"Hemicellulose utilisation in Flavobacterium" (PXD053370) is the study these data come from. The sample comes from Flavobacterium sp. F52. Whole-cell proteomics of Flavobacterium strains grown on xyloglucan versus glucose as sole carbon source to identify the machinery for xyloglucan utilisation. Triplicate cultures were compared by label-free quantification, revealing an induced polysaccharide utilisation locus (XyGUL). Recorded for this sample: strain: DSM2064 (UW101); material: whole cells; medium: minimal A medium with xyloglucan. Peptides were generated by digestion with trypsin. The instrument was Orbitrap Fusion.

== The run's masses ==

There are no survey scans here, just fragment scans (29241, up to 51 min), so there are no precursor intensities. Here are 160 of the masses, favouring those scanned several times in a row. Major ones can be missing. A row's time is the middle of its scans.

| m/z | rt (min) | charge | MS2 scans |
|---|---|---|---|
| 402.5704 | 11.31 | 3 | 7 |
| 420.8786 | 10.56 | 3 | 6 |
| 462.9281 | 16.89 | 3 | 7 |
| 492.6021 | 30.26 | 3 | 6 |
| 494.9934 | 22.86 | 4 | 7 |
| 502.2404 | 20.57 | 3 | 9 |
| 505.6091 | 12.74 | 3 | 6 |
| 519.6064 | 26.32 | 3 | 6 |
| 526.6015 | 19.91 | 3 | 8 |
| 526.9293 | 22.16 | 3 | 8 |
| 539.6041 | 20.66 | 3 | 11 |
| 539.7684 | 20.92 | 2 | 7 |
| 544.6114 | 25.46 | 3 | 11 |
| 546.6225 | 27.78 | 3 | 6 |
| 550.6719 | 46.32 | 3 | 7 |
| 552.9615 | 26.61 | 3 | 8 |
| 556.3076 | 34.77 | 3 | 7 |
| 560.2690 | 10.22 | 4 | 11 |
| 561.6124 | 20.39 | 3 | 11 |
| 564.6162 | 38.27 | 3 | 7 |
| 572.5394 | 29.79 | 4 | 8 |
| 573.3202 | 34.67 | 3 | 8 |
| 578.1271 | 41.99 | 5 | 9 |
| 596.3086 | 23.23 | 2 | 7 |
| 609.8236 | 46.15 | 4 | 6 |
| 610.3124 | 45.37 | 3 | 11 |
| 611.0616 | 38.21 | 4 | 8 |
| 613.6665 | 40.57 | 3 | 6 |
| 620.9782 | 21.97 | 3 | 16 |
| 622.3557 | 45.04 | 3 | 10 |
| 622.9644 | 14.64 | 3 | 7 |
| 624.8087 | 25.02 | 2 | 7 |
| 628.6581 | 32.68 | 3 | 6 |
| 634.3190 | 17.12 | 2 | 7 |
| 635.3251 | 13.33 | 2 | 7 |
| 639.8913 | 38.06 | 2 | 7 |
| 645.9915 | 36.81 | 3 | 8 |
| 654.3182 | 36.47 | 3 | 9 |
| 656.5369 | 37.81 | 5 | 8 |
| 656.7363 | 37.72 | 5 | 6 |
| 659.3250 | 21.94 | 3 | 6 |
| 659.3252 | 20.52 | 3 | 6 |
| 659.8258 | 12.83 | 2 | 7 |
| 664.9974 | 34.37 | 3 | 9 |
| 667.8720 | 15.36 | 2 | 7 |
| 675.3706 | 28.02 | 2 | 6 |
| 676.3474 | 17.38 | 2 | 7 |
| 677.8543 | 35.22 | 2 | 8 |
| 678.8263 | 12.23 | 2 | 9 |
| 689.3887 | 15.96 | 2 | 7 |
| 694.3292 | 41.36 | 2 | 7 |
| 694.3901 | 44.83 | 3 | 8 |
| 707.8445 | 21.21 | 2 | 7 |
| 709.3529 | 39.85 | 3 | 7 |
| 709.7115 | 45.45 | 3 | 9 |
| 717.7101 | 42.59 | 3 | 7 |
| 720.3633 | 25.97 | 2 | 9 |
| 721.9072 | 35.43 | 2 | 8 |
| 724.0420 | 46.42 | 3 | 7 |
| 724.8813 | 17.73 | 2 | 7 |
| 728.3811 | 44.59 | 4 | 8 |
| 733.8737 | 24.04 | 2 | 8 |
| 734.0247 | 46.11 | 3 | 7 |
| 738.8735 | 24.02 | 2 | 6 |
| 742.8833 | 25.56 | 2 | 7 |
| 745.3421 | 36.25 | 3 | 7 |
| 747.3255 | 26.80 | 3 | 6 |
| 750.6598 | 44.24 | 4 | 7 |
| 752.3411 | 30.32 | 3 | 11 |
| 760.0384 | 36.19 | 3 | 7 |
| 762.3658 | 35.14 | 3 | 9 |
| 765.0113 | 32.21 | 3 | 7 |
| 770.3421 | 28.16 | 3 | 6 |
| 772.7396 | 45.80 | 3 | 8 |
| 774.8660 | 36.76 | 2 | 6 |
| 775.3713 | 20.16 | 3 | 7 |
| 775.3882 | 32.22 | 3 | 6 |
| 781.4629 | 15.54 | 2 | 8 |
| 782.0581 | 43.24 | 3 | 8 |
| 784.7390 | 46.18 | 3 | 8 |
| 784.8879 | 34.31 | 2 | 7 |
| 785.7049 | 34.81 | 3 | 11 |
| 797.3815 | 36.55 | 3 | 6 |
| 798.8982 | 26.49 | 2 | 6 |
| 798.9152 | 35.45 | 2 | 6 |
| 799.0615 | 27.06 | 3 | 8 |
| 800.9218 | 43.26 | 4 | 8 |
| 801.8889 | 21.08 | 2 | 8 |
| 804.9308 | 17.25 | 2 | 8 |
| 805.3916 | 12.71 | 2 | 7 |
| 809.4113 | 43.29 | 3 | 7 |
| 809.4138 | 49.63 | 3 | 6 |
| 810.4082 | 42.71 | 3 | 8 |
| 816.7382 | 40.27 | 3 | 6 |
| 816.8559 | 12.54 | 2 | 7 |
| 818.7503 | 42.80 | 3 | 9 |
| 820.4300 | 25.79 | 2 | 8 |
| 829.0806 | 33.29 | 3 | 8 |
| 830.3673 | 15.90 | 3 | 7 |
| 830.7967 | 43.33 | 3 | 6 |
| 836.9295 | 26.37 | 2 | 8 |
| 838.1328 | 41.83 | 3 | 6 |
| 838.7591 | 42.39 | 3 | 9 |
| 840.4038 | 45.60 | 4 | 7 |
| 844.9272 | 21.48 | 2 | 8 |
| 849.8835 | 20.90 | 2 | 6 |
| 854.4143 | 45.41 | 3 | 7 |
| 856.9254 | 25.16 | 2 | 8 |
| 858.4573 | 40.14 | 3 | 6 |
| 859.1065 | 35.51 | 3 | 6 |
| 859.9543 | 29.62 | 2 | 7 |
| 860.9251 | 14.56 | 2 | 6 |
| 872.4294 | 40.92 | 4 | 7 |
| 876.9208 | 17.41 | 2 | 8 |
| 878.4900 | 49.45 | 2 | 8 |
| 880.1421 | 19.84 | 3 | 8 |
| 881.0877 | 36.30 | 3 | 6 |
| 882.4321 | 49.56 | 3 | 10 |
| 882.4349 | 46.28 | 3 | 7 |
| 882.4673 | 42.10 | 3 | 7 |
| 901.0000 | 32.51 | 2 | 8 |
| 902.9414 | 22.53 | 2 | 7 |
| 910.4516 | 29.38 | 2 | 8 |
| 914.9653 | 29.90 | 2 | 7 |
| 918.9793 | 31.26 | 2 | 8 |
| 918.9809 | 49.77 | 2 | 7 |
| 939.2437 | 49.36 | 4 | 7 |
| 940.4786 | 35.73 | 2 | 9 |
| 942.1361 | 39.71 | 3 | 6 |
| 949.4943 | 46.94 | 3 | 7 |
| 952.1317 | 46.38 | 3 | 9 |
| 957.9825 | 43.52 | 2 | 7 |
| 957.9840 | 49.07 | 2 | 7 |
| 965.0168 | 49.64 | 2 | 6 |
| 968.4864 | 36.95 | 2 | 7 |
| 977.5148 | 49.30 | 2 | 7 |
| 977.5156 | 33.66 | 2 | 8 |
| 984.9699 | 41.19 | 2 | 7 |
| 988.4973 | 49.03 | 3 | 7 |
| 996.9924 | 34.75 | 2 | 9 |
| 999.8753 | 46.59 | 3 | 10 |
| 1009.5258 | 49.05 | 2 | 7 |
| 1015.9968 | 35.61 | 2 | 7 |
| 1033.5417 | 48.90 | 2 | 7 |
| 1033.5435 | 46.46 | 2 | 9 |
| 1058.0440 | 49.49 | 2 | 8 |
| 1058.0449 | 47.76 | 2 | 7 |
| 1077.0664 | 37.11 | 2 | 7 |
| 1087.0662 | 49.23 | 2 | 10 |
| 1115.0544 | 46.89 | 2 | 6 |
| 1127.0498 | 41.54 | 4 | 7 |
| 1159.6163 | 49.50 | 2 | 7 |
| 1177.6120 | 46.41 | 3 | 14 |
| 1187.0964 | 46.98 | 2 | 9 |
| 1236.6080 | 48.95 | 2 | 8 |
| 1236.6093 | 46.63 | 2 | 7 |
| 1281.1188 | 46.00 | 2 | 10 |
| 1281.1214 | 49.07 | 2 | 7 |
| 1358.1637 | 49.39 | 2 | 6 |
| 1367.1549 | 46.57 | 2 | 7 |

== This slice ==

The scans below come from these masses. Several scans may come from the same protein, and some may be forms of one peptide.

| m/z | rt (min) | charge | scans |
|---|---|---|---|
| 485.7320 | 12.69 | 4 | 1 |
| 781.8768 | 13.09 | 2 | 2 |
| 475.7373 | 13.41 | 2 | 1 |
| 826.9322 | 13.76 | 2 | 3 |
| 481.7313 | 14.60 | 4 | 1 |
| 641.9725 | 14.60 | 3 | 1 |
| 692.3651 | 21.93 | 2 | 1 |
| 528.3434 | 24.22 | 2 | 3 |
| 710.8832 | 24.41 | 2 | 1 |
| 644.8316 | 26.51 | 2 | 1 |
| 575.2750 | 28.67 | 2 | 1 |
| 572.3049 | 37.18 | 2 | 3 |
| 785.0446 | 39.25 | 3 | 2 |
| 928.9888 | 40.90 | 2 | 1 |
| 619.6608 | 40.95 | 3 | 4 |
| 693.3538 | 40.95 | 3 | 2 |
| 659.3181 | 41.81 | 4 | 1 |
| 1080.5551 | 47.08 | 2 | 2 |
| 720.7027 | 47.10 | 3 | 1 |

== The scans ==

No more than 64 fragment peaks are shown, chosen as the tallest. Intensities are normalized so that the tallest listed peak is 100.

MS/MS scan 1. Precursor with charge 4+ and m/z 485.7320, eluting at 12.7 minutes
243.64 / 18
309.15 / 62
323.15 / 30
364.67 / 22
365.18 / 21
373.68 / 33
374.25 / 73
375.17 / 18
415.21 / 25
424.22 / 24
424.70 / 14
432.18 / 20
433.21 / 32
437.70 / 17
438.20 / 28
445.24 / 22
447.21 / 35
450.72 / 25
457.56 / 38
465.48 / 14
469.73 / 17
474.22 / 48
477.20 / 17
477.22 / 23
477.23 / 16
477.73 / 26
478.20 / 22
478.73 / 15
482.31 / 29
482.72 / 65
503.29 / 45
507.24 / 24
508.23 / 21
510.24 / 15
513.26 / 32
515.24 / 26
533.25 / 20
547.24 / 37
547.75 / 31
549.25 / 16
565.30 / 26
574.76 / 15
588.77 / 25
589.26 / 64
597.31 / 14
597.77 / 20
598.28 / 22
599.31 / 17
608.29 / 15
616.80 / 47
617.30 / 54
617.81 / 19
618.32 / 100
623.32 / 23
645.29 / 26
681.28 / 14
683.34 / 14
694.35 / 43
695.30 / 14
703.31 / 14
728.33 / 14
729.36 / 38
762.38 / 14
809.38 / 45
Best hit: RFM(ox)GHTFAETQDEAKR
Certainty: 0.99
Interpreted peaks: y(3) (374.25) | y(4) (503.29) | y(5) (618.32) | y(7)^2+ (424.22) | b(4) (508.23) | b(5) (645.29) | b(5)^2+ (323.15) | b(6)^2+ (373.68) | b(7)^2+ (447.21) | b(8)^2+ (482.72) | b(9)^2+ (547.24) | b(10)^2+ (597.77) | y(6)-NH3 (729.36) | y(6)-NH3^2+ (365.18) | y(7)-H2O^2+ (415.21) | y(9)-H2O^2+ (515.24) | b(6)-H2O (728.33) | b(6)-H2O^2+ (364.67) | b(7)-H2O^2+ (438.20) | b(10)-H2O^2+ (588.77) | b(10)-NH3^2+ (589.26) | a(5) (617.30) | precursor-CH4SO^4+ (469.73)

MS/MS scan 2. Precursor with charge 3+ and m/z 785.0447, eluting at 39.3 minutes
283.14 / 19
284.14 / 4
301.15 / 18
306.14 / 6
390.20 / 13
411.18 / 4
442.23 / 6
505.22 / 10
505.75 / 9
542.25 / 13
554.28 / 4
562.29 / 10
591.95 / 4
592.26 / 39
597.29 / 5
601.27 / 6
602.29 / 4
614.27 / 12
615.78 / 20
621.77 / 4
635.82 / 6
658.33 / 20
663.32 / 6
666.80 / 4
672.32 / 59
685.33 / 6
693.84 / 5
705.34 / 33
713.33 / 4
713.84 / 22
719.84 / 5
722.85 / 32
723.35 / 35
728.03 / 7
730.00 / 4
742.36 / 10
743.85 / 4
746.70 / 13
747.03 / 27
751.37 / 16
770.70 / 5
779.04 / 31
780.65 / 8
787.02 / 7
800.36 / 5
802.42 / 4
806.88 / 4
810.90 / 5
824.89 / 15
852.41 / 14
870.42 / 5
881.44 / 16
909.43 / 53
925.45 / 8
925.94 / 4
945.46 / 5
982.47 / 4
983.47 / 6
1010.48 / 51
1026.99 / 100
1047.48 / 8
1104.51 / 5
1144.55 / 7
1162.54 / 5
Best hit: DGKPSEKPEDFLTGFISDENK
Certainty: 0.99
Interpreted peaks: y(3) (390.20) | y(4) (505.22) | y(5) (592.26) | y(6) (705.34) | y(7) (852.41) | y(8) (909.43) | y(9) (1010.48) | y(9)^2+ (505.75) | y(10)^2+ (562.29) | y(11)^2+ (635.82) | y(15)^2+ (870.42) | y(18)^2+ (1026.99) | y(20)^3+ (746.70) | b(3) (301.15) | b(6) (614.27) | b(7) (742.36) | b(10)^2+ (542.25) | b(11)^2+ (615.78) | b(12)^2+ (672.32) | b(13)^2+ (722.85) | b(14)^2+ (751.37) | b(15)^2+ (824.89) | b(16)^2+ (881.44) | b(18)^2+ (982.47) | y(16)-H2O^2+ (925.94) | b(3)-H2O (283.14) | b(12)-H2O^2+ (663.32) | b(13)-H2O^2+ (713.84) | precursor-H2O^3+ (779.04) | internal TGF (306.14) | internal KPSE (442.23) | b(13)^2+ M+1 (723.35) | y(20)^3+ M+1 (747.03)

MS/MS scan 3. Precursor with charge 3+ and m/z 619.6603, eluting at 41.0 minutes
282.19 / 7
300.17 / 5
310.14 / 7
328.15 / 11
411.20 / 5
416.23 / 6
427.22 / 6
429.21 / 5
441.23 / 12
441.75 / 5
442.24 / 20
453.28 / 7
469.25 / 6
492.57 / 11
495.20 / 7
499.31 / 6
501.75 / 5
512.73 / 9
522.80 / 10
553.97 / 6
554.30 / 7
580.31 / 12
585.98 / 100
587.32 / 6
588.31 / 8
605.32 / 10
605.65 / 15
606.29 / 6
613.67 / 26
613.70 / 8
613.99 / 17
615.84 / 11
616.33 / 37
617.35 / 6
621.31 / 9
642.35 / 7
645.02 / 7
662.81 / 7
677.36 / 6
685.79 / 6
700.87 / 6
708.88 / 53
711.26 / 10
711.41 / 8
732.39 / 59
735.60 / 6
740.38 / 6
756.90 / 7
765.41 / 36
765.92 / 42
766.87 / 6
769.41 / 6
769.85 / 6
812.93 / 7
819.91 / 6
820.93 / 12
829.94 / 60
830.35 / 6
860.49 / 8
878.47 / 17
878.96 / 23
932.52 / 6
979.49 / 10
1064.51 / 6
Best hit: TPELWADLAKDDITLR
Certainty: 0.99
From: Sulfite reductase (Ferredoxin) (NU08_1104, A0A444W3W2, Flavobacterium anhuiense)
Interpreted peaks: y(5) (617.35) | y(6) (732.39) | y(7) (860.49) | y(9)^2+ (522.80) | y(10)^2+ (580.31) | y(11)^2+ (615.84) | y(12)^2+ (708.88) | y(13)^2+ (765.41) | y(14)^2+ (829.94) | y(15)^2+ (878.47) | y(15)^3+ (585.98) | b(3) (328.15) | b(4) (441.23) | y(5)-H2O^2+ (300.17) | y(13)-NH3^2+ (756.90) | y(14)-H2O^2+ (820.93) | b(3)-H2O (310.14) | b(9)-H2O (979.49) | b(10)-H2O^2+ (554.30) | precursor-H2O^3+ (613.67) | precursor-NH3^3+ (613.99) | y(13)^2+ M+1 (765.92) | y(15)^2+ M+1 (878.96)

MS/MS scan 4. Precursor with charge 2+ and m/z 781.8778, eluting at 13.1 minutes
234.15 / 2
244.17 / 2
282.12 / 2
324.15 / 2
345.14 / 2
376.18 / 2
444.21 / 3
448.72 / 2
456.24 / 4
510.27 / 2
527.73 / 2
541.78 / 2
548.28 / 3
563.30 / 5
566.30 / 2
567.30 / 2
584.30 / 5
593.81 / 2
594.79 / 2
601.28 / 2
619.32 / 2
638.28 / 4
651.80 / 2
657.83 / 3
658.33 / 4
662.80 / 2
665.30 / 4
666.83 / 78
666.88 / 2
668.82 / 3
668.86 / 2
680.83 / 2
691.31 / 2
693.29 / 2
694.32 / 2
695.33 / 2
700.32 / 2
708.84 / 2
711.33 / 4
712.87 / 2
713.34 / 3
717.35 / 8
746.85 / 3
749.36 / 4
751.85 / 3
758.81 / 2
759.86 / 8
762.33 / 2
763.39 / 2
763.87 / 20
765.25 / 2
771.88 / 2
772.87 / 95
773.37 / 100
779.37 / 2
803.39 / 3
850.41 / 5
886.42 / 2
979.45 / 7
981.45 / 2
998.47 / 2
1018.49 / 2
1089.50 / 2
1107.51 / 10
Best hit: ETPKQETADDLTSK
Certainty: 0.99
Interpreted peaks: y(2) (234.15) | y(5) (563.30) | y(7) (749.36) | y(8) (850.41) | y(9) (979.45) | y(10) (1107.51) | y(12)^2+ (666.83) | y(13)^2+ (717.35) | b(4) (456.24) | b(5) (584.30) | b(6) (713.34) | b(12)^2+ (665.30) | y(10)-H2O (1089.50) | y(12)-H2O^2+ (657.83) | y(12)-NH3^2+ (658.33) | y(13)-NH3^2+ (708.84) | b(5)-H2O (566.30) | b(6)-H2O (695.33) | b(13)-NH3^2+ (700.32) | precursor-H2O^2+ (772.87) | precursor-NH3^2+ (773.37)

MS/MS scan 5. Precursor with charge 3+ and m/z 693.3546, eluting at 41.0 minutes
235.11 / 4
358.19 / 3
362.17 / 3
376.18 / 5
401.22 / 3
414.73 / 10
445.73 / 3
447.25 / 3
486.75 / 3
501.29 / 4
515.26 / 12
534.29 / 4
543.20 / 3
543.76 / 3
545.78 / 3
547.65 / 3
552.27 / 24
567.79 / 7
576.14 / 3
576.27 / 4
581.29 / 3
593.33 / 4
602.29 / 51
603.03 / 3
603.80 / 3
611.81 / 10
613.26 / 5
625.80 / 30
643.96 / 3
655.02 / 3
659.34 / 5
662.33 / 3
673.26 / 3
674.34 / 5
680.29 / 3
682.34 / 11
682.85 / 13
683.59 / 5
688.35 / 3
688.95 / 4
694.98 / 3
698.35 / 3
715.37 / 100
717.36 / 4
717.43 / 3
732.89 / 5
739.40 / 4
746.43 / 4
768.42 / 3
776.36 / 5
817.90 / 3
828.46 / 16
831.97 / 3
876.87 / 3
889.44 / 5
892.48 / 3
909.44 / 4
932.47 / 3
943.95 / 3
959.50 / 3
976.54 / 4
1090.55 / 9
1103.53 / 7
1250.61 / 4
Best hit: EFNKQELVDFIISNPER
Certainty: 0.99
Interpreted peaks: y(3) (401.22) | y(4) (515.26) | y(5) (602.29) | y(6) (715.37) | y(6)^2+ (358.19) | y(7) (828.46) | y(7)^2+ (414.73) | y(9) (1090.55) | y(9)^2+ (545.78) | b(6) (776.36) | b(7) (889.44) | b(9) (1103.53) | b(9)^2+ (552.27) | b(10) (1250.61) | b(10)^2+ (625.80) | b(11)^2+ (682.34) | y(6)-NH3 (698.35) | y(15)-H2O^2+ (892.48) | b(9)-NH3^2+ (543.76) | b(16)-NH3^2+ (943.95) | internal VDF (362.17) | internal DFI (376.18) | b(11)^2+ M+1 (682.85)

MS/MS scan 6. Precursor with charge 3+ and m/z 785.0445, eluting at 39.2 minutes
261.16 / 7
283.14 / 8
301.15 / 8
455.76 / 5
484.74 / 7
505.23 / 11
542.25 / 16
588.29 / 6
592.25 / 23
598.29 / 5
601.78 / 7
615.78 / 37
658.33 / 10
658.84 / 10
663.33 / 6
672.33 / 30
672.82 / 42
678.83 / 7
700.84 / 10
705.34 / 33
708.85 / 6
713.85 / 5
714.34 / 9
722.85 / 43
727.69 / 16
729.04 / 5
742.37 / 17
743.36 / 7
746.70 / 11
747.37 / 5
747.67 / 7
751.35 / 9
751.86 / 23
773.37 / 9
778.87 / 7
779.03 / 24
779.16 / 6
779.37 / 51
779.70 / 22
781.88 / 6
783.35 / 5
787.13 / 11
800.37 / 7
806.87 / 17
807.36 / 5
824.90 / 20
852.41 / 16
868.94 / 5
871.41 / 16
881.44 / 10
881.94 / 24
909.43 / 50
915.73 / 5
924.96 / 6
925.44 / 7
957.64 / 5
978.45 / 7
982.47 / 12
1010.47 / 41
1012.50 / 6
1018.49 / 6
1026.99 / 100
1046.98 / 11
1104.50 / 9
The same precursor as scan 2 and at about the same time. The peaks in common include that scan's y(4), y(5), y(6), y(7), y(8), y(9), y(18)^2+ and y(20)^3+.
Best hit: DGKPSEKPEDFLTGFISDENK
Certainty: 0.99
Interpreted peaks: y(2) (261.16) | y(4) (505.23) | y(5) (592.25) | y(6) (705.34) | y(7) (852.41) | y(8) (909.43) | y(9) (1010.47) | y(17)^2+ (978.45) | y(18)^2+ (1026.99) | y(19)^3+ (727.69) | y(20)^3+ (746.70) | b(3) (301.15) | b(7) (742.37) | b(9)^2+ (484.74) | b(10)^2+ (542.25) | b(11)^2+ (615.78) | b(12)^2+ (672.33) | b(13)^2+ (722.85) | b(14)^2+ (751.35) | b(15)^2+ (824.90) | b(16)^2+ (881.44) | b(17)^2+ (924.96) | b(18)^2+ (982.47) | b(19)^2+ (1046.98) | y(18)-NH3^2+ (1018.49) | b(3)-H2O (283.14) | b(12)-H2O^2+ (663.33) | b(13)-H2O^2+ (713.85) | b(13)-NH3^2+ (714.34) | precursor-H2O^3+ (779.03) | precursor-NH3^3+ (779.37) | b(12)^2+ M+1 (672.82)

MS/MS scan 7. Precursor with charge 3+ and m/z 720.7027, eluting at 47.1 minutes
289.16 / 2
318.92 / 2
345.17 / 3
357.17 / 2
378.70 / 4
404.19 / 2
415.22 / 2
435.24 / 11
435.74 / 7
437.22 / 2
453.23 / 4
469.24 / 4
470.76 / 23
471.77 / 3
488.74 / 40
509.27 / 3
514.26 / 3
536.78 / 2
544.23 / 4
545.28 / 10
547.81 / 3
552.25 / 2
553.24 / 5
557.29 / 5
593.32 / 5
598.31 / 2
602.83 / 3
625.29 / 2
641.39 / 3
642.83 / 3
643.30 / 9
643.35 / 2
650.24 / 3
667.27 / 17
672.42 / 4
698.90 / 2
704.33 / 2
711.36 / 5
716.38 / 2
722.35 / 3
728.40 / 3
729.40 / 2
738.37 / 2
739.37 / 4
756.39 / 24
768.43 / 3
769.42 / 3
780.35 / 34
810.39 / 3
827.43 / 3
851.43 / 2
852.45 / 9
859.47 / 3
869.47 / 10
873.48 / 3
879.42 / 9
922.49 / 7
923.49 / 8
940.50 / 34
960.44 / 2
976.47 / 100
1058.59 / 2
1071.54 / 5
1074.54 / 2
Best hit: TANQEVLLAMLPVLDDFDR
Certainty: 0.99
From: Protein GrpE (grpE, A0A444W4F2, Flavobacterium anhuiense)
Interpreted peaks: y(3) (437.22) | y(4) (552.25) | y(5) (667.27) | y(6) (780.35) | y(7) (879.42) | y(8) (976.47) | y(8)^2+ (488.74) | y(9)^2+ (545.28) | b(5) (544.23) | b(6) (643.30) | b(7) (756.39) | b(8) (869.47) | b(9) (940.50) | b(10) (1071.54) | y(5)-NH3 (650.24) | y(9)-NH3^2+ (536.78) | b(6)-H2O (625.29) | b(7)-H2O (738.37) | b(7)-NH3 (739.37) | b(8)-NH3 (852.45) | b(9)-H2O (922.49) | b(9)-NH3 (923.49) | internal QEV (357.17)

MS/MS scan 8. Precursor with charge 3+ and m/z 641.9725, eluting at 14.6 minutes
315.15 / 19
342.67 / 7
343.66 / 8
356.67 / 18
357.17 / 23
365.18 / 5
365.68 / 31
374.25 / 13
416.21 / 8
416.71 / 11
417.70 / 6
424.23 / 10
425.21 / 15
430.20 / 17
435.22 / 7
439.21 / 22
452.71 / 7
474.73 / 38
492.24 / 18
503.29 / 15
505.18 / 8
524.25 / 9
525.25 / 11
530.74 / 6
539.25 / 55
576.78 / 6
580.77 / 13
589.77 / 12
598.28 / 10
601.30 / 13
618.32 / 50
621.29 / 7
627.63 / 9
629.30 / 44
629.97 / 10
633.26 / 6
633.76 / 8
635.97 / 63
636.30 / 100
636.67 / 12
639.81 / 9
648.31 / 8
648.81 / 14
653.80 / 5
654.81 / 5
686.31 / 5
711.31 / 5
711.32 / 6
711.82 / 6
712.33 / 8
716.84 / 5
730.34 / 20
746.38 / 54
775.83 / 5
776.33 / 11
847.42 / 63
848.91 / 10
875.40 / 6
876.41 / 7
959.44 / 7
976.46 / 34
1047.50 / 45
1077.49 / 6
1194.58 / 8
Relative to scan 1, the neutral mass is about 16.00 Da lighter. Recurring here: that scan's y(3), y(4) and y(5). Shifted by that mass, divided by the ion's charge: that scan's b(5) to 629.30, b(5)^2+ to 315.15, b(6)^2+ to 365.68, b(7)^2+ to 439.21, b(8)^2+ to 474.73.
Best hit: RFMGHTFAETQDEAKR
Certainty: 0.99
Interpreted peaks: y(3) (374.25) | y(4) (503.29) | y(5) (618.32) | y(6) (746.38) | y(7) (847.42) | y(8) (976.46) | y(9) (1047.50) | y(9)^2+ (524.25) | y(10) (1194.58) | y(11)^2+ (648.31) | y(12)^2+ (716.84) | b(3) (435.22) | b(4) (492.24) | b(5) (629.30) | b(5)^2+ (315.15) | b(6) (730.34) | b(6)^2+ (365.68) | b(7)^2+ (439.21) | b(8)^2+ (474.73) | b(9) (1077.49) | b(9)^2+ (539.25) | b(10)^2+ (589.77) | b(11)^2+ (653.80) | b(12)^2+ (711.32) | b(13)^2+ (775.83) | b(15)^2+ (875.40) | y(5)-NH3 (601.30) | y(6)-NH3^2+ (365.18) | y(8)-NH3 (959.44) | b(6)-H2O (712.33) | b(6)-H2O^2+ (356.67) | b(7)-H2O^2+ (430.20) | b(9)-NH3^2+ (530.74) | b(10)-H2O^2+ (580.77) | precursor-H2O^3+ (635.97) | precursor-NH3^3+ (636.30) | b(12)^2+ M+1 (711.82)

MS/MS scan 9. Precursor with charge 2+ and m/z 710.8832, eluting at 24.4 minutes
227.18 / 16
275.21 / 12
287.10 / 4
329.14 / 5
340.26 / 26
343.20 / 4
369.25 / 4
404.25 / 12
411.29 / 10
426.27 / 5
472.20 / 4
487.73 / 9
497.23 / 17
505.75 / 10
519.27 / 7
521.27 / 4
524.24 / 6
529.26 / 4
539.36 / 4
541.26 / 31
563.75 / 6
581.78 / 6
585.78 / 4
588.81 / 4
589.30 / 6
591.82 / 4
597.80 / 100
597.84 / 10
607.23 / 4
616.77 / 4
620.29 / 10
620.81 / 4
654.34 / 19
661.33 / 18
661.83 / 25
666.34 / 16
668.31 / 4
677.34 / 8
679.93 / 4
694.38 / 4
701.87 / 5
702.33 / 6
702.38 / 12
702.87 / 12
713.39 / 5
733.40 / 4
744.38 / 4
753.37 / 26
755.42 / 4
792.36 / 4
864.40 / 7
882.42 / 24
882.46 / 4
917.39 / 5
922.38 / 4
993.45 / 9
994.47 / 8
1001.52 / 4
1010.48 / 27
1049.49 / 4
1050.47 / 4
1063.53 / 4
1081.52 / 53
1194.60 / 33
Best hit: LILAQESFDEKK
Certainty: 0.99
From: Sulfite reductase (Ferredoxin) (NU08_1104, A0A444W3W2, Flavobacterium anhuiense)
Interpreted peaks: y(2) (275.21) | y(3) (404.25) | y(4) (519.27) | y(5) (666.34) | y(6) (753.37) | y(7) (882.42) | y(8) (1010.48) | y(8)^2+ (505.75) | y(9) (1081.52) | y(9)^2+ (541.26) | y(10) (1194.60) | y(10)^2+ (597.80) | y(11)^2+ (654.34) | b(2) (227.18) | b(3) (340.26) | b(4) (411.29) | b(5) (539.36) | b(7) (755.42) | y(7)-H2O (864.40) | y(8)-NH3 (993.45) | y(8)-NH3^2+ (497.23) | y(10)-NH3^2+ (589.30) | precursor-H2O^2+ (701.87) | precursor-NH3^2+ (702.38) | internal AQE (329.14) | internal ILAQ (426.27)

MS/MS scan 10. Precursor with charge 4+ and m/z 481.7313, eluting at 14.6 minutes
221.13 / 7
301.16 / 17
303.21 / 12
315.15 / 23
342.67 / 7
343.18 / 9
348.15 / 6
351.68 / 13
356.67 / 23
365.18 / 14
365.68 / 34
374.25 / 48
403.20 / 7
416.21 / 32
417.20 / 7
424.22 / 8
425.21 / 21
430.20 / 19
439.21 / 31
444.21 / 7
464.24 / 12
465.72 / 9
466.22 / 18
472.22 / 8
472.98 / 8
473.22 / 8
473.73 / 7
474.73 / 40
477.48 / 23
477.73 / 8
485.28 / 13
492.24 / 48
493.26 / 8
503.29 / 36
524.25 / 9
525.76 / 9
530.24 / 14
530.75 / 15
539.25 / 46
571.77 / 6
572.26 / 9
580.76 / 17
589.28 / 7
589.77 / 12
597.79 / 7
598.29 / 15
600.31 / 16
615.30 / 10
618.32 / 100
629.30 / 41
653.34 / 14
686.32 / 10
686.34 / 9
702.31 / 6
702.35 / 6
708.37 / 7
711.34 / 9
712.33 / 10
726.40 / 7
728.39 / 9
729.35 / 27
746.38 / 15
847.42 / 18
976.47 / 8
Same neutral mass as scan 8, in a different charge state and at about the same time. The peaks in common include scan 8's b(10)^2+, y(3), y(4), y(5), y(6), y(7), y(8) and y(9)^2+.
Best hit: RFMGHTFAETQDEAKR
Certainty: 0.99
Interpreted peaks: y(2) (303.21) | y(3) (374.25) | y(4) (503.29) | y(5) (618.32) | y(6) (746.38) | y(7) (847.42) | y(7)^2+ (424.22) | y(8) (976.47) | y(9)^2+ (524.25) | y(10)^2+ (597.79) | b(4) (492.24) | b(5) (629.30) | b(5)^2+ (315.15) | b(6)^2+ (365.68) | b(7)^2+ (439.21) | b(8)^2+ (474.73) | b(9)^2+ (539.25) | b(10)^2+ (589.77) | y(4)-H2O (485.28) | y(5)-H2O (600.31) | y(6)-NH3 (729.35) | y(6)-NH3^2+ (365.18) | b(6)-H2O (712.33) | b(6)-H2O^2+ (356.67) | b(7)-H2O^2+ (430.20) | b(8)-H2O^2+ (465.72) | b(9)-H2O^2+ (530.24) | b(10)-H2O^2+ (580.76) | b(12)-H2O^2+ (702.31) | a(4) (464.24) | precursor-NH3^4+ (477.48) | internal FAE (348.15) | internal DEAK (444.21) | precursor-NH3^4+ M+1 (477.73)

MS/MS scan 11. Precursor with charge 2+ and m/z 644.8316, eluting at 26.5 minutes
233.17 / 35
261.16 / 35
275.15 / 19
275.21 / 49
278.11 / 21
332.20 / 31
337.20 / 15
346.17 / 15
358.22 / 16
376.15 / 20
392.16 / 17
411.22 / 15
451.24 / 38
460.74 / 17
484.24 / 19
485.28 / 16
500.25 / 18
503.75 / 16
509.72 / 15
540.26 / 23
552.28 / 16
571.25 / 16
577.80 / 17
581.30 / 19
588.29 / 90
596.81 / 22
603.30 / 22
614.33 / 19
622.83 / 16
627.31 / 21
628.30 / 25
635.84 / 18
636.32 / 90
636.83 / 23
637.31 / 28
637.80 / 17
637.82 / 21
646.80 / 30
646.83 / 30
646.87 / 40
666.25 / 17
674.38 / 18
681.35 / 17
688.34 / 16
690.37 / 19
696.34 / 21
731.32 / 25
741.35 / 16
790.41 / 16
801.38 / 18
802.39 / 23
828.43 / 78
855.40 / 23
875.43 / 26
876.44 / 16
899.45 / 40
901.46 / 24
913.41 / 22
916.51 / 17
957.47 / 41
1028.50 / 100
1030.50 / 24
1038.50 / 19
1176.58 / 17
Best hit: LFAEFENYKK
Certainty: 0.99
From: Protein GrpE (grpE, A0A444W4F2, Flavobacterium anhuiense)
Interpreted peaks: y(2) (275.21) | y(6) (828.43) | y(7) (957.47) | y(8) (1028.50) | y(9)^2+ (588.29) | b(2) (261.16) | b(3) (332.20) | a(2) (233.17) | precursor-NH3^2+ (636.32)

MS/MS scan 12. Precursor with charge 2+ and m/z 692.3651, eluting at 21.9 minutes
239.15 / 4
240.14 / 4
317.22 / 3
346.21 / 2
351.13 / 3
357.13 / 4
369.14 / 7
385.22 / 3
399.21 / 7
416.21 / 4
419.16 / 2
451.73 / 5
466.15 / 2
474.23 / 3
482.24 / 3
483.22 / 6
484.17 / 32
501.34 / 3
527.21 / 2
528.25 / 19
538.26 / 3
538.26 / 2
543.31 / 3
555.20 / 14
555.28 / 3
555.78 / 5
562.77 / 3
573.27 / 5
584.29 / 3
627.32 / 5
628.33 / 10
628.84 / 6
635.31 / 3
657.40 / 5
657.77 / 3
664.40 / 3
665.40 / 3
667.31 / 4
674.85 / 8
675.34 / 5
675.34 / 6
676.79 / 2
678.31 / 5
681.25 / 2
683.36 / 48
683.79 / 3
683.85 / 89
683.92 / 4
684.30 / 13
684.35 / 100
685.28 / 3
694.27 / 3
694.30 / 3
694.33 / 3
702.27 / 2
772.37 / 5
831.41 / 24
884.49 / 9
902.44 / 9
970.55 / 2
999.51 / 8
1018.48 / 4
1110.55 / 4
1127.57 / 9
Best hit: QKQDGYYAIGIK
Certainty: 0.99
From: Sulfite reductase (Ferredoxin) (NU08_1104, A0A444W3W2, Flavobacterium anhuiense)
Interpreted peaks: y(3) (317.22) | y(5) (501.34) | y(6) (664.40) | y(8) (884.49) | y(9) (999.51) | y(10) (1127.57) | y(11)^2+ (628.33) | b(3) (385.22) | b(10)^2+ (562.77) | y(10)-NH3 (1110.55) | y(10)-H2O^2+ (555.28) | b(2)-H2O (239.15) | b(2)-NH3 (240.14) | b(4)-H2O (482.24) | b(4)-NH3 (483.22) | precursor-H2O^2+ (683.36) | precursor-NH3^2+ (683.85)

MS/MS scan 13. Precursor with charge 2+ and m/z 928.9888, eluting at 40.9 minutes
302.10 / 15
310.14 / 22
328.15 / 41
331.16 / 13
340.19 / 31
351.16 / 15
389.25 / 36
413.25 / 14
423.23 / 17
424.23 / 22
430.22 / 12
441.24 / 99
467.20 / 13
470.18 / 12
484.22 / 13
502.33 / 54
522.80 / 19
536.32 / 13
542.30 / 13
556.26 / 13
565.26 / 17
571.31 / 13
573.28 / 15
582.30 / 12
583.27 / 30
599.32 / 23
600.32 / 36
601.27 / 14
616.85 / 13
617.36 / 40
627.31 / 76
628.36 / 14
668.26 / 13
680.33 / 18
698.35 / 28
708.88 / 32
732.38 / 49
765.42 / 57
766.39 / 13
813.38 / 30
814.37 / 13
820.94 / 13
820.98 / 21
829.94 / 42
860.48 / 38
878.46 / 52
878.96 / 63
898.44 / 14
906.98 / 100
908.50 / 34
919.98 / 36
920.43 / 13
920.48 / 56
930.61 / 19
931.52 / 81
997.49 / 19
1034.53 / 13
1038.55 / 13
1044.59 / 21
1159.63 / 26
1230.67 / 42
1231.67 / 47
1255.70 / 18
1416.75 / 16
Same neutral mass as scan 3, at another charge and at about the same time. Shared peaks include that scan's y(5), y(6), y(7), y(9)^2+, y(12)^2+, y(13)^2+, y(14)^2+ and y(15)^2+.
Best hit: TPELWADLAKDDITLR
Certainty: 0.99
From: Sulfite reductase (Ferredoxin) (NU08_1104, A0A444W3W2, Flavobacterium anhuiense)
Interpreted peaks: y(3) (389.25) | y(4) (502.33) | y(5) (617.36) | y(6) (732.38) | y(7) (860.48) | y(8) (931.52) | y(9) (1044.59) | y(9)^2+ (522.80) | y(10) (1159.63) | y(11) (1230.67) | y(12) (1416.75) | y(12)^2+ (708.88) | y(13)^2+ (765.42) | y(14)^2+ (829.94) | y(15)^2+ (878.46) | b(3) (328.15) | b(4) (441.24) | b(5) (627.31) | b(6) (698.35) | b(7) (813.38) | b(9) (997.49) | y(5)-NH3 (600.32) | y(10)-H2O^2+ (571.31) | y(14)-H2O^2+ (820.94) | b(3)-H2O (310.14) | b(4)-H2O (423.23) | b(6)-H2O (680.33) | precursor-H2O^2+ (919.98) | precursor-NH3^2+ (920.48) | y(15)^2+ M+1 (878.96) | y(11) M+1 (1231.67)

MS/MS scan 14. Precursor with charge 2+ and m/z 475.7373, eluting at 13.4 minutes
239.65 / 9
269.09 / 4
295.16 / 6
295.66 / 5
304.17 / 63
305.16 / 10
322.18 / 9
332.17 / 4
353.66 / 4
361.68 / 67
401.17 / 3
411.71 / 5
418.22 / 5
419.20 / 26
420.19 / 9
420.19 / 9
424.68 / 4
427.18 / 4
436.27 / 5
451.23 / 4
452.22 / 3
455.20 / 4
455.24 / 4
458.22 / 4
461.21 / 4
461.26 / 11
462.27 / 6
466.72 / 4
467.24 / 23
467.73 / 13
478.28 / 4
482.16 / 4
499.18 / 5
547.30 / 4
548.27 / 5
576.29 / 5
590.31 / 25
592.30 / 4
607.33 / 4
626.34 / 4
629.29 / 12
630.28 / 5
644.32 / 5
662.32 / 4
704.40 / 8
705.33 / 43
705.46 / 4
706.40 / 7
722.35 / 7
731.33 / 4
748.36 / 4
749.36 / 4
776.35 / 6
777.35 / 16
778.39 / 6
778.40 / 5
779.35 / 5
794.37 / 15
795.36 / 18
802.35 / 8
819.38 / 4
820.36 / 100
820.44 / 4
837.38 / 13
Best hit: IDDERFR
Certainty: 0.99
From: Sulfite reductase (Ferredoxin) (NU08_1104, A0A444W3W2, Flavobacterium anhuiense)
Interpreted peaks: y(2) (322.18) | y(3) (478.28) | y(4) (607.33) | y(4)^2+ (304.17) | y(5) (722.35) | y(5)^2+ (361.68) | y(6) (837.38) | y(6)^2+ (419.20) | b(5) (629.29) | b(6) (776.35) | y(2)-NH3 (305.16) | y(3)-NH3 (461.26) | y(4)-NH3 (590.31) | y(4)-H2O^2+ (295.16) | y(4)-NH3^2+ (295.66) | y(5)-NH3 (705.33) | y(6)-H2O (819.38) | y(6)-NH3 (820.36) | a(6) (748.36) | precursor-H2O^2+ (466.72) | internal DER (401.17)

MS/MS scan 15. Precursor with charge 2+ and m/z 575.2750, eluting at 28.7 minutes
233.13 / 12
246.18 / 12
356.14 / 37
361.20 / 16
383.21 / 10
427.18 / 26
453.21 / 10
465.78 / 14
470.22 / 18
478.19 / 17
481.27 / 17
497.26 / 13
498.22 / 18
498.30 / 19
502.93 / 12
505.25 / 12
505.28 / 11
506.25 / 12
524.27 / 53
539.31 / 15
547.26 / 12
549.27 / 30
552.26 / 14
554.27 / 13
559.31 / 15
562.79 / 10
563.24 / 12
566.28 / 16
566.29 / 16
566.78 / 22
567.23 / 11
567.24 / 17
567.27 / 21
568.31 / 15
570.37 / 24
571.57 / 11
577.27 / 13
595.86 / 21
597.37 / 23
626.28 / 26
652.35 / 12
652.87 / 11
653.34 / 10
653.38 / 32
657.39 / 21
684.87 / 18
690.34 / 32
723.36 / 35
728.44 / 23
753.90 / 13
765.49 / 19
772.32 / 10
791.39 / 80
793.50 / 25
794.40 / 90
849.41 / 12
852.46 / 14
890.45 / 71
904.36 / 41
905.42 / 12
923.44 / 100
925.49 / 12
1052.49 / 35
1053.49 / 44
Best hit: PEEAAQYDVK
Certainty: 0.99
Interpreted peaks: y(2) (246.18) | y(3) (361.20) | y(4) (524.27) | y(6) (723.36) | y(7) (794.40) | y(8) (923.44) | y(9) (1052.49) | b(3) (356.14) | b(4) (427.18) | b(5) (498.22) | b(6) (626.28) | b(8) (904.36) | b(7)-NH3 (772.32) | a(5) (470.22) | internal AQYD (478.19) | y(9) M+1 (1053.49)

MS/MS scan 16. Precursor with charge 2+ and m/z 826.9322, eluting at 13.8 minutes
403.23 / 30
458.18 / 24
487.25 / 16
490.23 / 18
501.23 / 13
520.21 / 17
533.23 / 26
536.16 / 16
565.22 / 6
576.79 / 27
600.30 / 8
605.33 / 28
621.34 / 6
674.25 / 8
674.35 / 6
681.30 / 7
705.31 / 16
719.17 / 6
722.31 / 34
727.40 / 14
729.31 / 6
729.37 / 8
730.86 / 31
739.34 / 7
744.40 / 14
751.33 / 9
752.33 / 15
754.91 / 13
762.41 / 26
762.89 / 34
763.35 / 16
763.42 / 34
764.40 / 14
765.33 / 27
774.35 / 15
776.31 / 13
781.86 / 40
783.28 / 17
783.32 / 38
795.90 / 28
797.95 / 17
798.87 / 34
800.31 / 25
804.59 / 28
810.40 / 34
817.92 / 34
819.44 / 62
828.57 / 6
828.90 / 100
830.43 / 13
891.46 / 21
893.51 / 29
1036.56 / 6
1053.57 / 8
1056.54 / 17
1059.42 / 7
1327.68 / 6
Best hit: AEKDGVYKPYVQQK
Certainty: 0.90
Interpreted peaks: y(3) (403.23) | y(6) (762.41) | y(8) (1053.57) | y(10)^2+ (605.33) | b(5) (501.23) | b(6) (600.30) | b(7) (763.35) | b(8) (891.46) | y(8)-NH3 (1036.56) | precursor-H2O^2+ (817.92)

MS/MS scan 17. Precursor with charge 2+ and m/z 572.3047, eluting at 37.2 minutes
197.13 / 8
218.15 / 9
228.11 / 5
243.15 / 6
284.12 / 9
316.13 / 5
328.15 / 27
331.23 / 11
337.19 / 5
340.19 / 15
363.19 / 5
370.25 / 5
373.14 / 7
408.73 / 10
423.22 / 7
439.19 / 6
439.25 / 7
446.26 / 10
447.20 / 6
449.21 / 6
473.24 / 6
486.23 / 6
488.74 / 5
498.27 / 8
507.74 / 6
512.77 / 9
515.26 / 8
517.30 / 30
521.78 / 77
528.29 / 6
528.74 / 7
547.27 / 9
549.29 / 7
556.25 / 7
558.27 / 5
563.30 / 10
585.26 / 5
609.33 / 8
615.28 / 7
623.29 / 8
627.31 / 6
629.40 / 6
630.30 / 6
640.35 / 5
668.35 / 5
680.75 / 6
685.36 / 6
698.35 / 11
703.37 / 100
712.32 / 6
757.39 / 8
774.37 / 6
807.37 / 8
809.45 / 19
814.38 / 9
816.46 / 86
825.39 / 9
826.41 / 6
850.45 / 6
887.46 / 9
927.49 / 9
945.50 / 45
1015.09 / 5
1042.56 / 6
Relative to scan 3, this peptide measures about 713.36 Da lighter. Shared peaks include that scan's b(3). Moved by the same mass, divided by the ion's charge: scan 3's y(13)^2+ to 408.73 (y(7)^2+ here), y(15)^2+ to 521.78 (y(9)^2+ here).
Best hit: TPELWADLAK
Certainty: 0.99
From: Sulfite reductase (Ferredoxin) (NU08_1104, A0A444W3W2, Flavobacterium anhuiense)
Interpreted peaks: y(2) (218.15) | y(3) (331.23) | y(4) (446.26) | y(5) (517.30) | y(6) (703.37) | y(7) (816.46) | y(7)^2+ (408.73) | y(8) (945.50) | y(9) (1042.56) | y(9)^2+ (521.78) | b(3) (328.15) | b(5) (627.31) | b(6) (698.35) | y(6)-H2O (685.36) | y(8)-H2O (927.49) | y(9)-H2O^2+ (512.77) | b(4)-H2O (423.22) | precursor-H2O^2+ (563.30) | internal PEL (340.19) | internal LWAD (486.23) | internal PELWAD (712.32)

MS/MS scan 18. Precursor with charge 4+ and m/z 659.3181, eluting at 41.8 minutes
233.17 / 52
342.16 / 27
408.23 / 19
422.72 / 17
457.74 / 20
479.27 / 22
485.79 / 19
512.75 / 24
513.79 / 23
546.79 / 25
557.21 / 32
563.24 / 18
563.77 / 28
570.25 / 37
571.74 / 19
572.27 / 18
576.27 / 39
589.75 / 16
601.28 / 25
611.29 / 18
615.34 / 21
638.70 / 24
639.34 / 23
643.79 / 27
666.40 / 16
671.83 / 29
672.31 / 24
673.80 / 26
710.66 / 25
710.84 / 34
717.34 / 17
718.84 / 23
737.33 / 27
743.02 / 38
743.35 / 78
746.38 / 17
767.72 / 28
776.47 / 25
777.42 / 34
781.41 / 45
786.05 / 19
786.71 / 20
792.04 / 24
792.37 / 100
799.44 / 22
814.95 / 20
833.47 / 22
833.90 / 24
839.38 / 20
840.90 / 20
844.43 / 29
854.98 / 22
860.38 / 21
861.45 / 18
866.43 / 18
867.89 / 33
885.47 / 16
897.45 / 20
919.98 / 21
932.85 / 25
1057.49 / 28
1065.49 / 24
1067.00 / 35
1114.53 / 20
Best hit: FIFPPHDFSIANC(cam)MITNFHTPK
Certainty: 0.90
From: S-adenosylmethionine:tRNA ribosyltransferase-isomerase (queA, A0A1G5K634, Flavobacterium anhuiense)
Interpreted peaks: y(7) (844.43) | y(7)^2+ (422.72) | y(12)^2+ (717.34) | y(18)^2+ (1065.49) | y(18)^3+ (710.66) | y(19)^3+ (743.02) | y(20)^3+ (792.04) | b(3) (408.23) | b(14)^2+ (839.38) | a(2) (233.17) | y(19)^3+ M+1 (743.35)

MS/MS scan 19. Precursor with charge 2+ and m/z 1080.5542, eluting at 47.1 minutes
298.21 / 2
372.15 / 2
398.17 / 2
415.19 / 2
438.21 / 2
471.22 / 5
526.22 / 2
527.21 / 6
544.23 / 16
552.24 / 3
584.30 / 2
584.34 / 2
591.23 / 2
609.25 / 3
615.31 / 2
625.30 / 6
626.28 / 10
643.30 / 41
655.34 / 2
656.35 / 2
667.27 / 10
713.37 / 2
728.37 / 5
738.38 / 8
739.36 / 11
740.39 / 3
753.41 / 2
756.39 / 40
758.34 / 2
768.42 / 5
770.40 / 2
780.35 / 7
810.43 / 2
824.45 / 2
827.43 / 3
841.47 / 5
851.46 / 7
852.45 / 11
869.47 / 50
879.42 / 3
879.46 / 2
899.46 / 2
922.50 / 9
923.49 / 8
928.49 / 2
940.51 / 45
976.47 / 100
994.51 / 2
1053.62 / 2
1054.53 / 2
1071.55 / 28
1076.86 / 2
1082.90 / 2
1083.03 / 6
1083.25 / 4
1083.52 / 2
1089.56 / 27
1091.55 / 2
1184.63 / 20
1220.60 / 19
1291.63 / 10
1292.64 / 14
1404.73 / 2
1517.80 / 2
The same neutral mass as scan 7, in a different charge state and at about the same time. The peaks in common include that scan's b(8), b(9), b(10), y(4), y(5), y(6), y(7) and y(8).
Best hit: TANQEVLLAMLPVLDDFDR
Certainty: 0.99
From: Protein GrpE (grpE, A0A444W4F2, Flavobacterium anhuiense)
Interpreted peaks: y(4) (552.24) | y(5) (667.27) | y(6) (780.35) | y(7) (879.42) | y(8) (976.47) | y(9) (1089.56) | y(10) (1220.60) | y(11) (1291.63) | y(12) (1404.73) | y(13) (1517.80) | y(17)^2+ (994.51) | b(4) (415.19) | b(5) (544.23) | b(6) (643.30) | b(7) (756.39) | b(8) (869.47) | b(9) (940.51) | b(10) (1071.55) | b(11) (1184.63) | b(4)-NH3 (398.17) | b(5)-NH3 (527.21) | b(6)-H2O (625.30) | b(6)-NH3 (626.28) | b(7)-H2O (738.38) | b(7)-NH3 (739.36) | b(8)-H2O (851.46) | b(8)-NH3 (852.45) | b(9)-H2O (922.50) | b(10)-NH3 (1054.53) | a(8) (841.47) | internal LLA (298.21) | internal NQE (372.15) | internal NQEV (471.22) | y(11) M+1 (1292.64)

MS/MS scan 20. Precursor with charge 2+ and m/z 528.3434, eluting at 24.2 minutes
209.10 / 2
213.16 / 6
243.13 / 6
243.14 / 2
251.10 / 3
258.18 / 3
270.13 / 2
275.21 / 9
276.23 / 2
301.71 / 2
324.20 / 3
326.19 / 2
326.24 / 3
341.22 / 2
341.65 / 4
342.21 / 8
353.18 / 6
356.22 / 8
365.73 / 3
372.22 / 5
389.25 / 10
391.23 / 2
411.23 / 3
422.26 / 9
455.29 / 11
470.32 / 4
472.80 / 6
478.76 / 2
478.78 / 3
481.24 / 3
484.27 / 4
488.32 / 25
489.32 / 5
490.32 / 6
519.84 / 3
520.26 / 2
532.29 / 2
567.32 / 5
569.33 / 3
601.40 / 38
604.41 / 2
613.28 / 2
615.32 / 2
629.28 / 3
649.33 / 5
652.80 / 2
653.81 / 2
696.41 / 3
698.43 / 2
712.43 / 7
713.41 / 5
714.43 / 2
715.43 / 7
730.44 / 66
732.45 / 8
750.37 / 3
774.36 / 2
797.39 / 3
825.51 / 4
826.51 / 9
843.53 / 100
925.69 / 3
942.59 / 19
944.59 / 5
Best hit: LVLEIVNKK
Certainty: 0.99
Interpreted peaks: y(2) (275.21) | y(3) (389.25) | y(4) (488.32) | y(5) (601.40) | y(6) (730.44) | y(6)^2+ (365.73) | y(7) (843.53) | y(7)^2+ (422.26) | y(8) (942.59) | b(2) (213.16) | b(3) (326.24) | b(4) (455.29) | y(2)-NH3 (258.18) | y(3)-NH3 (372.22) | y(6)-H2O (712.43) | y(6)-NH3 (713.41) | y(7)-H2O (825.51) | internal LE (243.13) | internal NK (243.14) | internal LEI (356.22)

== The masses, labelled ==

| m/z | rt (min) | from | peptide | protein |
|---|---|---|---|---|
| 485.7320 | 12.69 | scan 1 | RFM(ox)GHTFAETQDEAKR | - |
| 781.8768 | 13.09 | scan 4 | ETPKQETADDLTSK | - |
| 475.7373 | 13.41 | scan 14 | IDDERFR | Sulfite reductase (Ferredoxin) (A0A444W3W2) |
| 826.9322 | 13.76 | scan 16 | AEKDGVYKPYVQQK | - |
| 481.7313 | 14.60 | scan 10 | RFMGHTFAETQDEAKR | - |
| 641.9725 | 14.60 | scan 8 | RFMGHTFAETQDEAKR | - |
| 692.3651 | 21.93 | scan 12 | QKQDGYYAIGIK | Sulfite reductase (Ferredoxin) (A0A444W3W2) |
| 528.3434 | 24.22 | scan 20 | LVLEIVNKK | - |
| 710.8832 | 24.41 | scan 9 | LILAQESFDEKK | Sulfite reductase (Ferredoxin) (A0A444W3W2) |
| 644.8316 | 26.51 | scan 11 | LFAEFENYKK | grpE |
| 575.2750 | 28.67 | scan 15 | PEEAAQYDVK | - |
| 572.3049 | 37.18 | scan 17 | TPELWADLAK | Sulfite reductase (Ferredoxin) (A0A444W3W2) |
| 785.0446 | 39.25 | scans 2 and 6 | DGKPSEKPEDFLTGFISDENK | - |
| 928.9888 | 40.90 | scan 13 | TPELWADLAKDDITLR | Sulfite reductase (Ferredoxin) (A0A444W3W2) |
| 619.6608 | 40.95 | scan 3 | TPELWADLAKDDITLR | Sulfite reductase (Ferredoxin) (A0A444W3W2) |
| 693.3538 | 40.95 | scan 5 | EFNKQELVDFIISNPER | - |
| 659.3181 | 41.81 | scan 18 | FIFPPHDFSIANC(cam)MITNFHTPK | queA |
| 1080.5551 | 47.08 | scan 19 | TANQEVLLAMLPVLDDFDR | grpE |
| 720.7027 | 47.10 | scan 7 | TANQEVLLAMLPVLDDFDR | grpE |

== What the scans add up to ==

- Scans 3, 9, 12, 13, 14 and 17: 5 peptides of Sulfite reductase (Ferredoxin) (NU08_1104, A0A444W3W2, Flavobacterium anhuiense). These scans cover residues 32-38, 104-119, 321-332 and 590-601 of its 696 residues.
- Scans 7, 11 and 19: 2 peptides of Protein GrpE (grpE, A0A444W4F2, Flavobacterium anhuiense). These scans cover residues 51-60 and 72-90 of its 180 residues.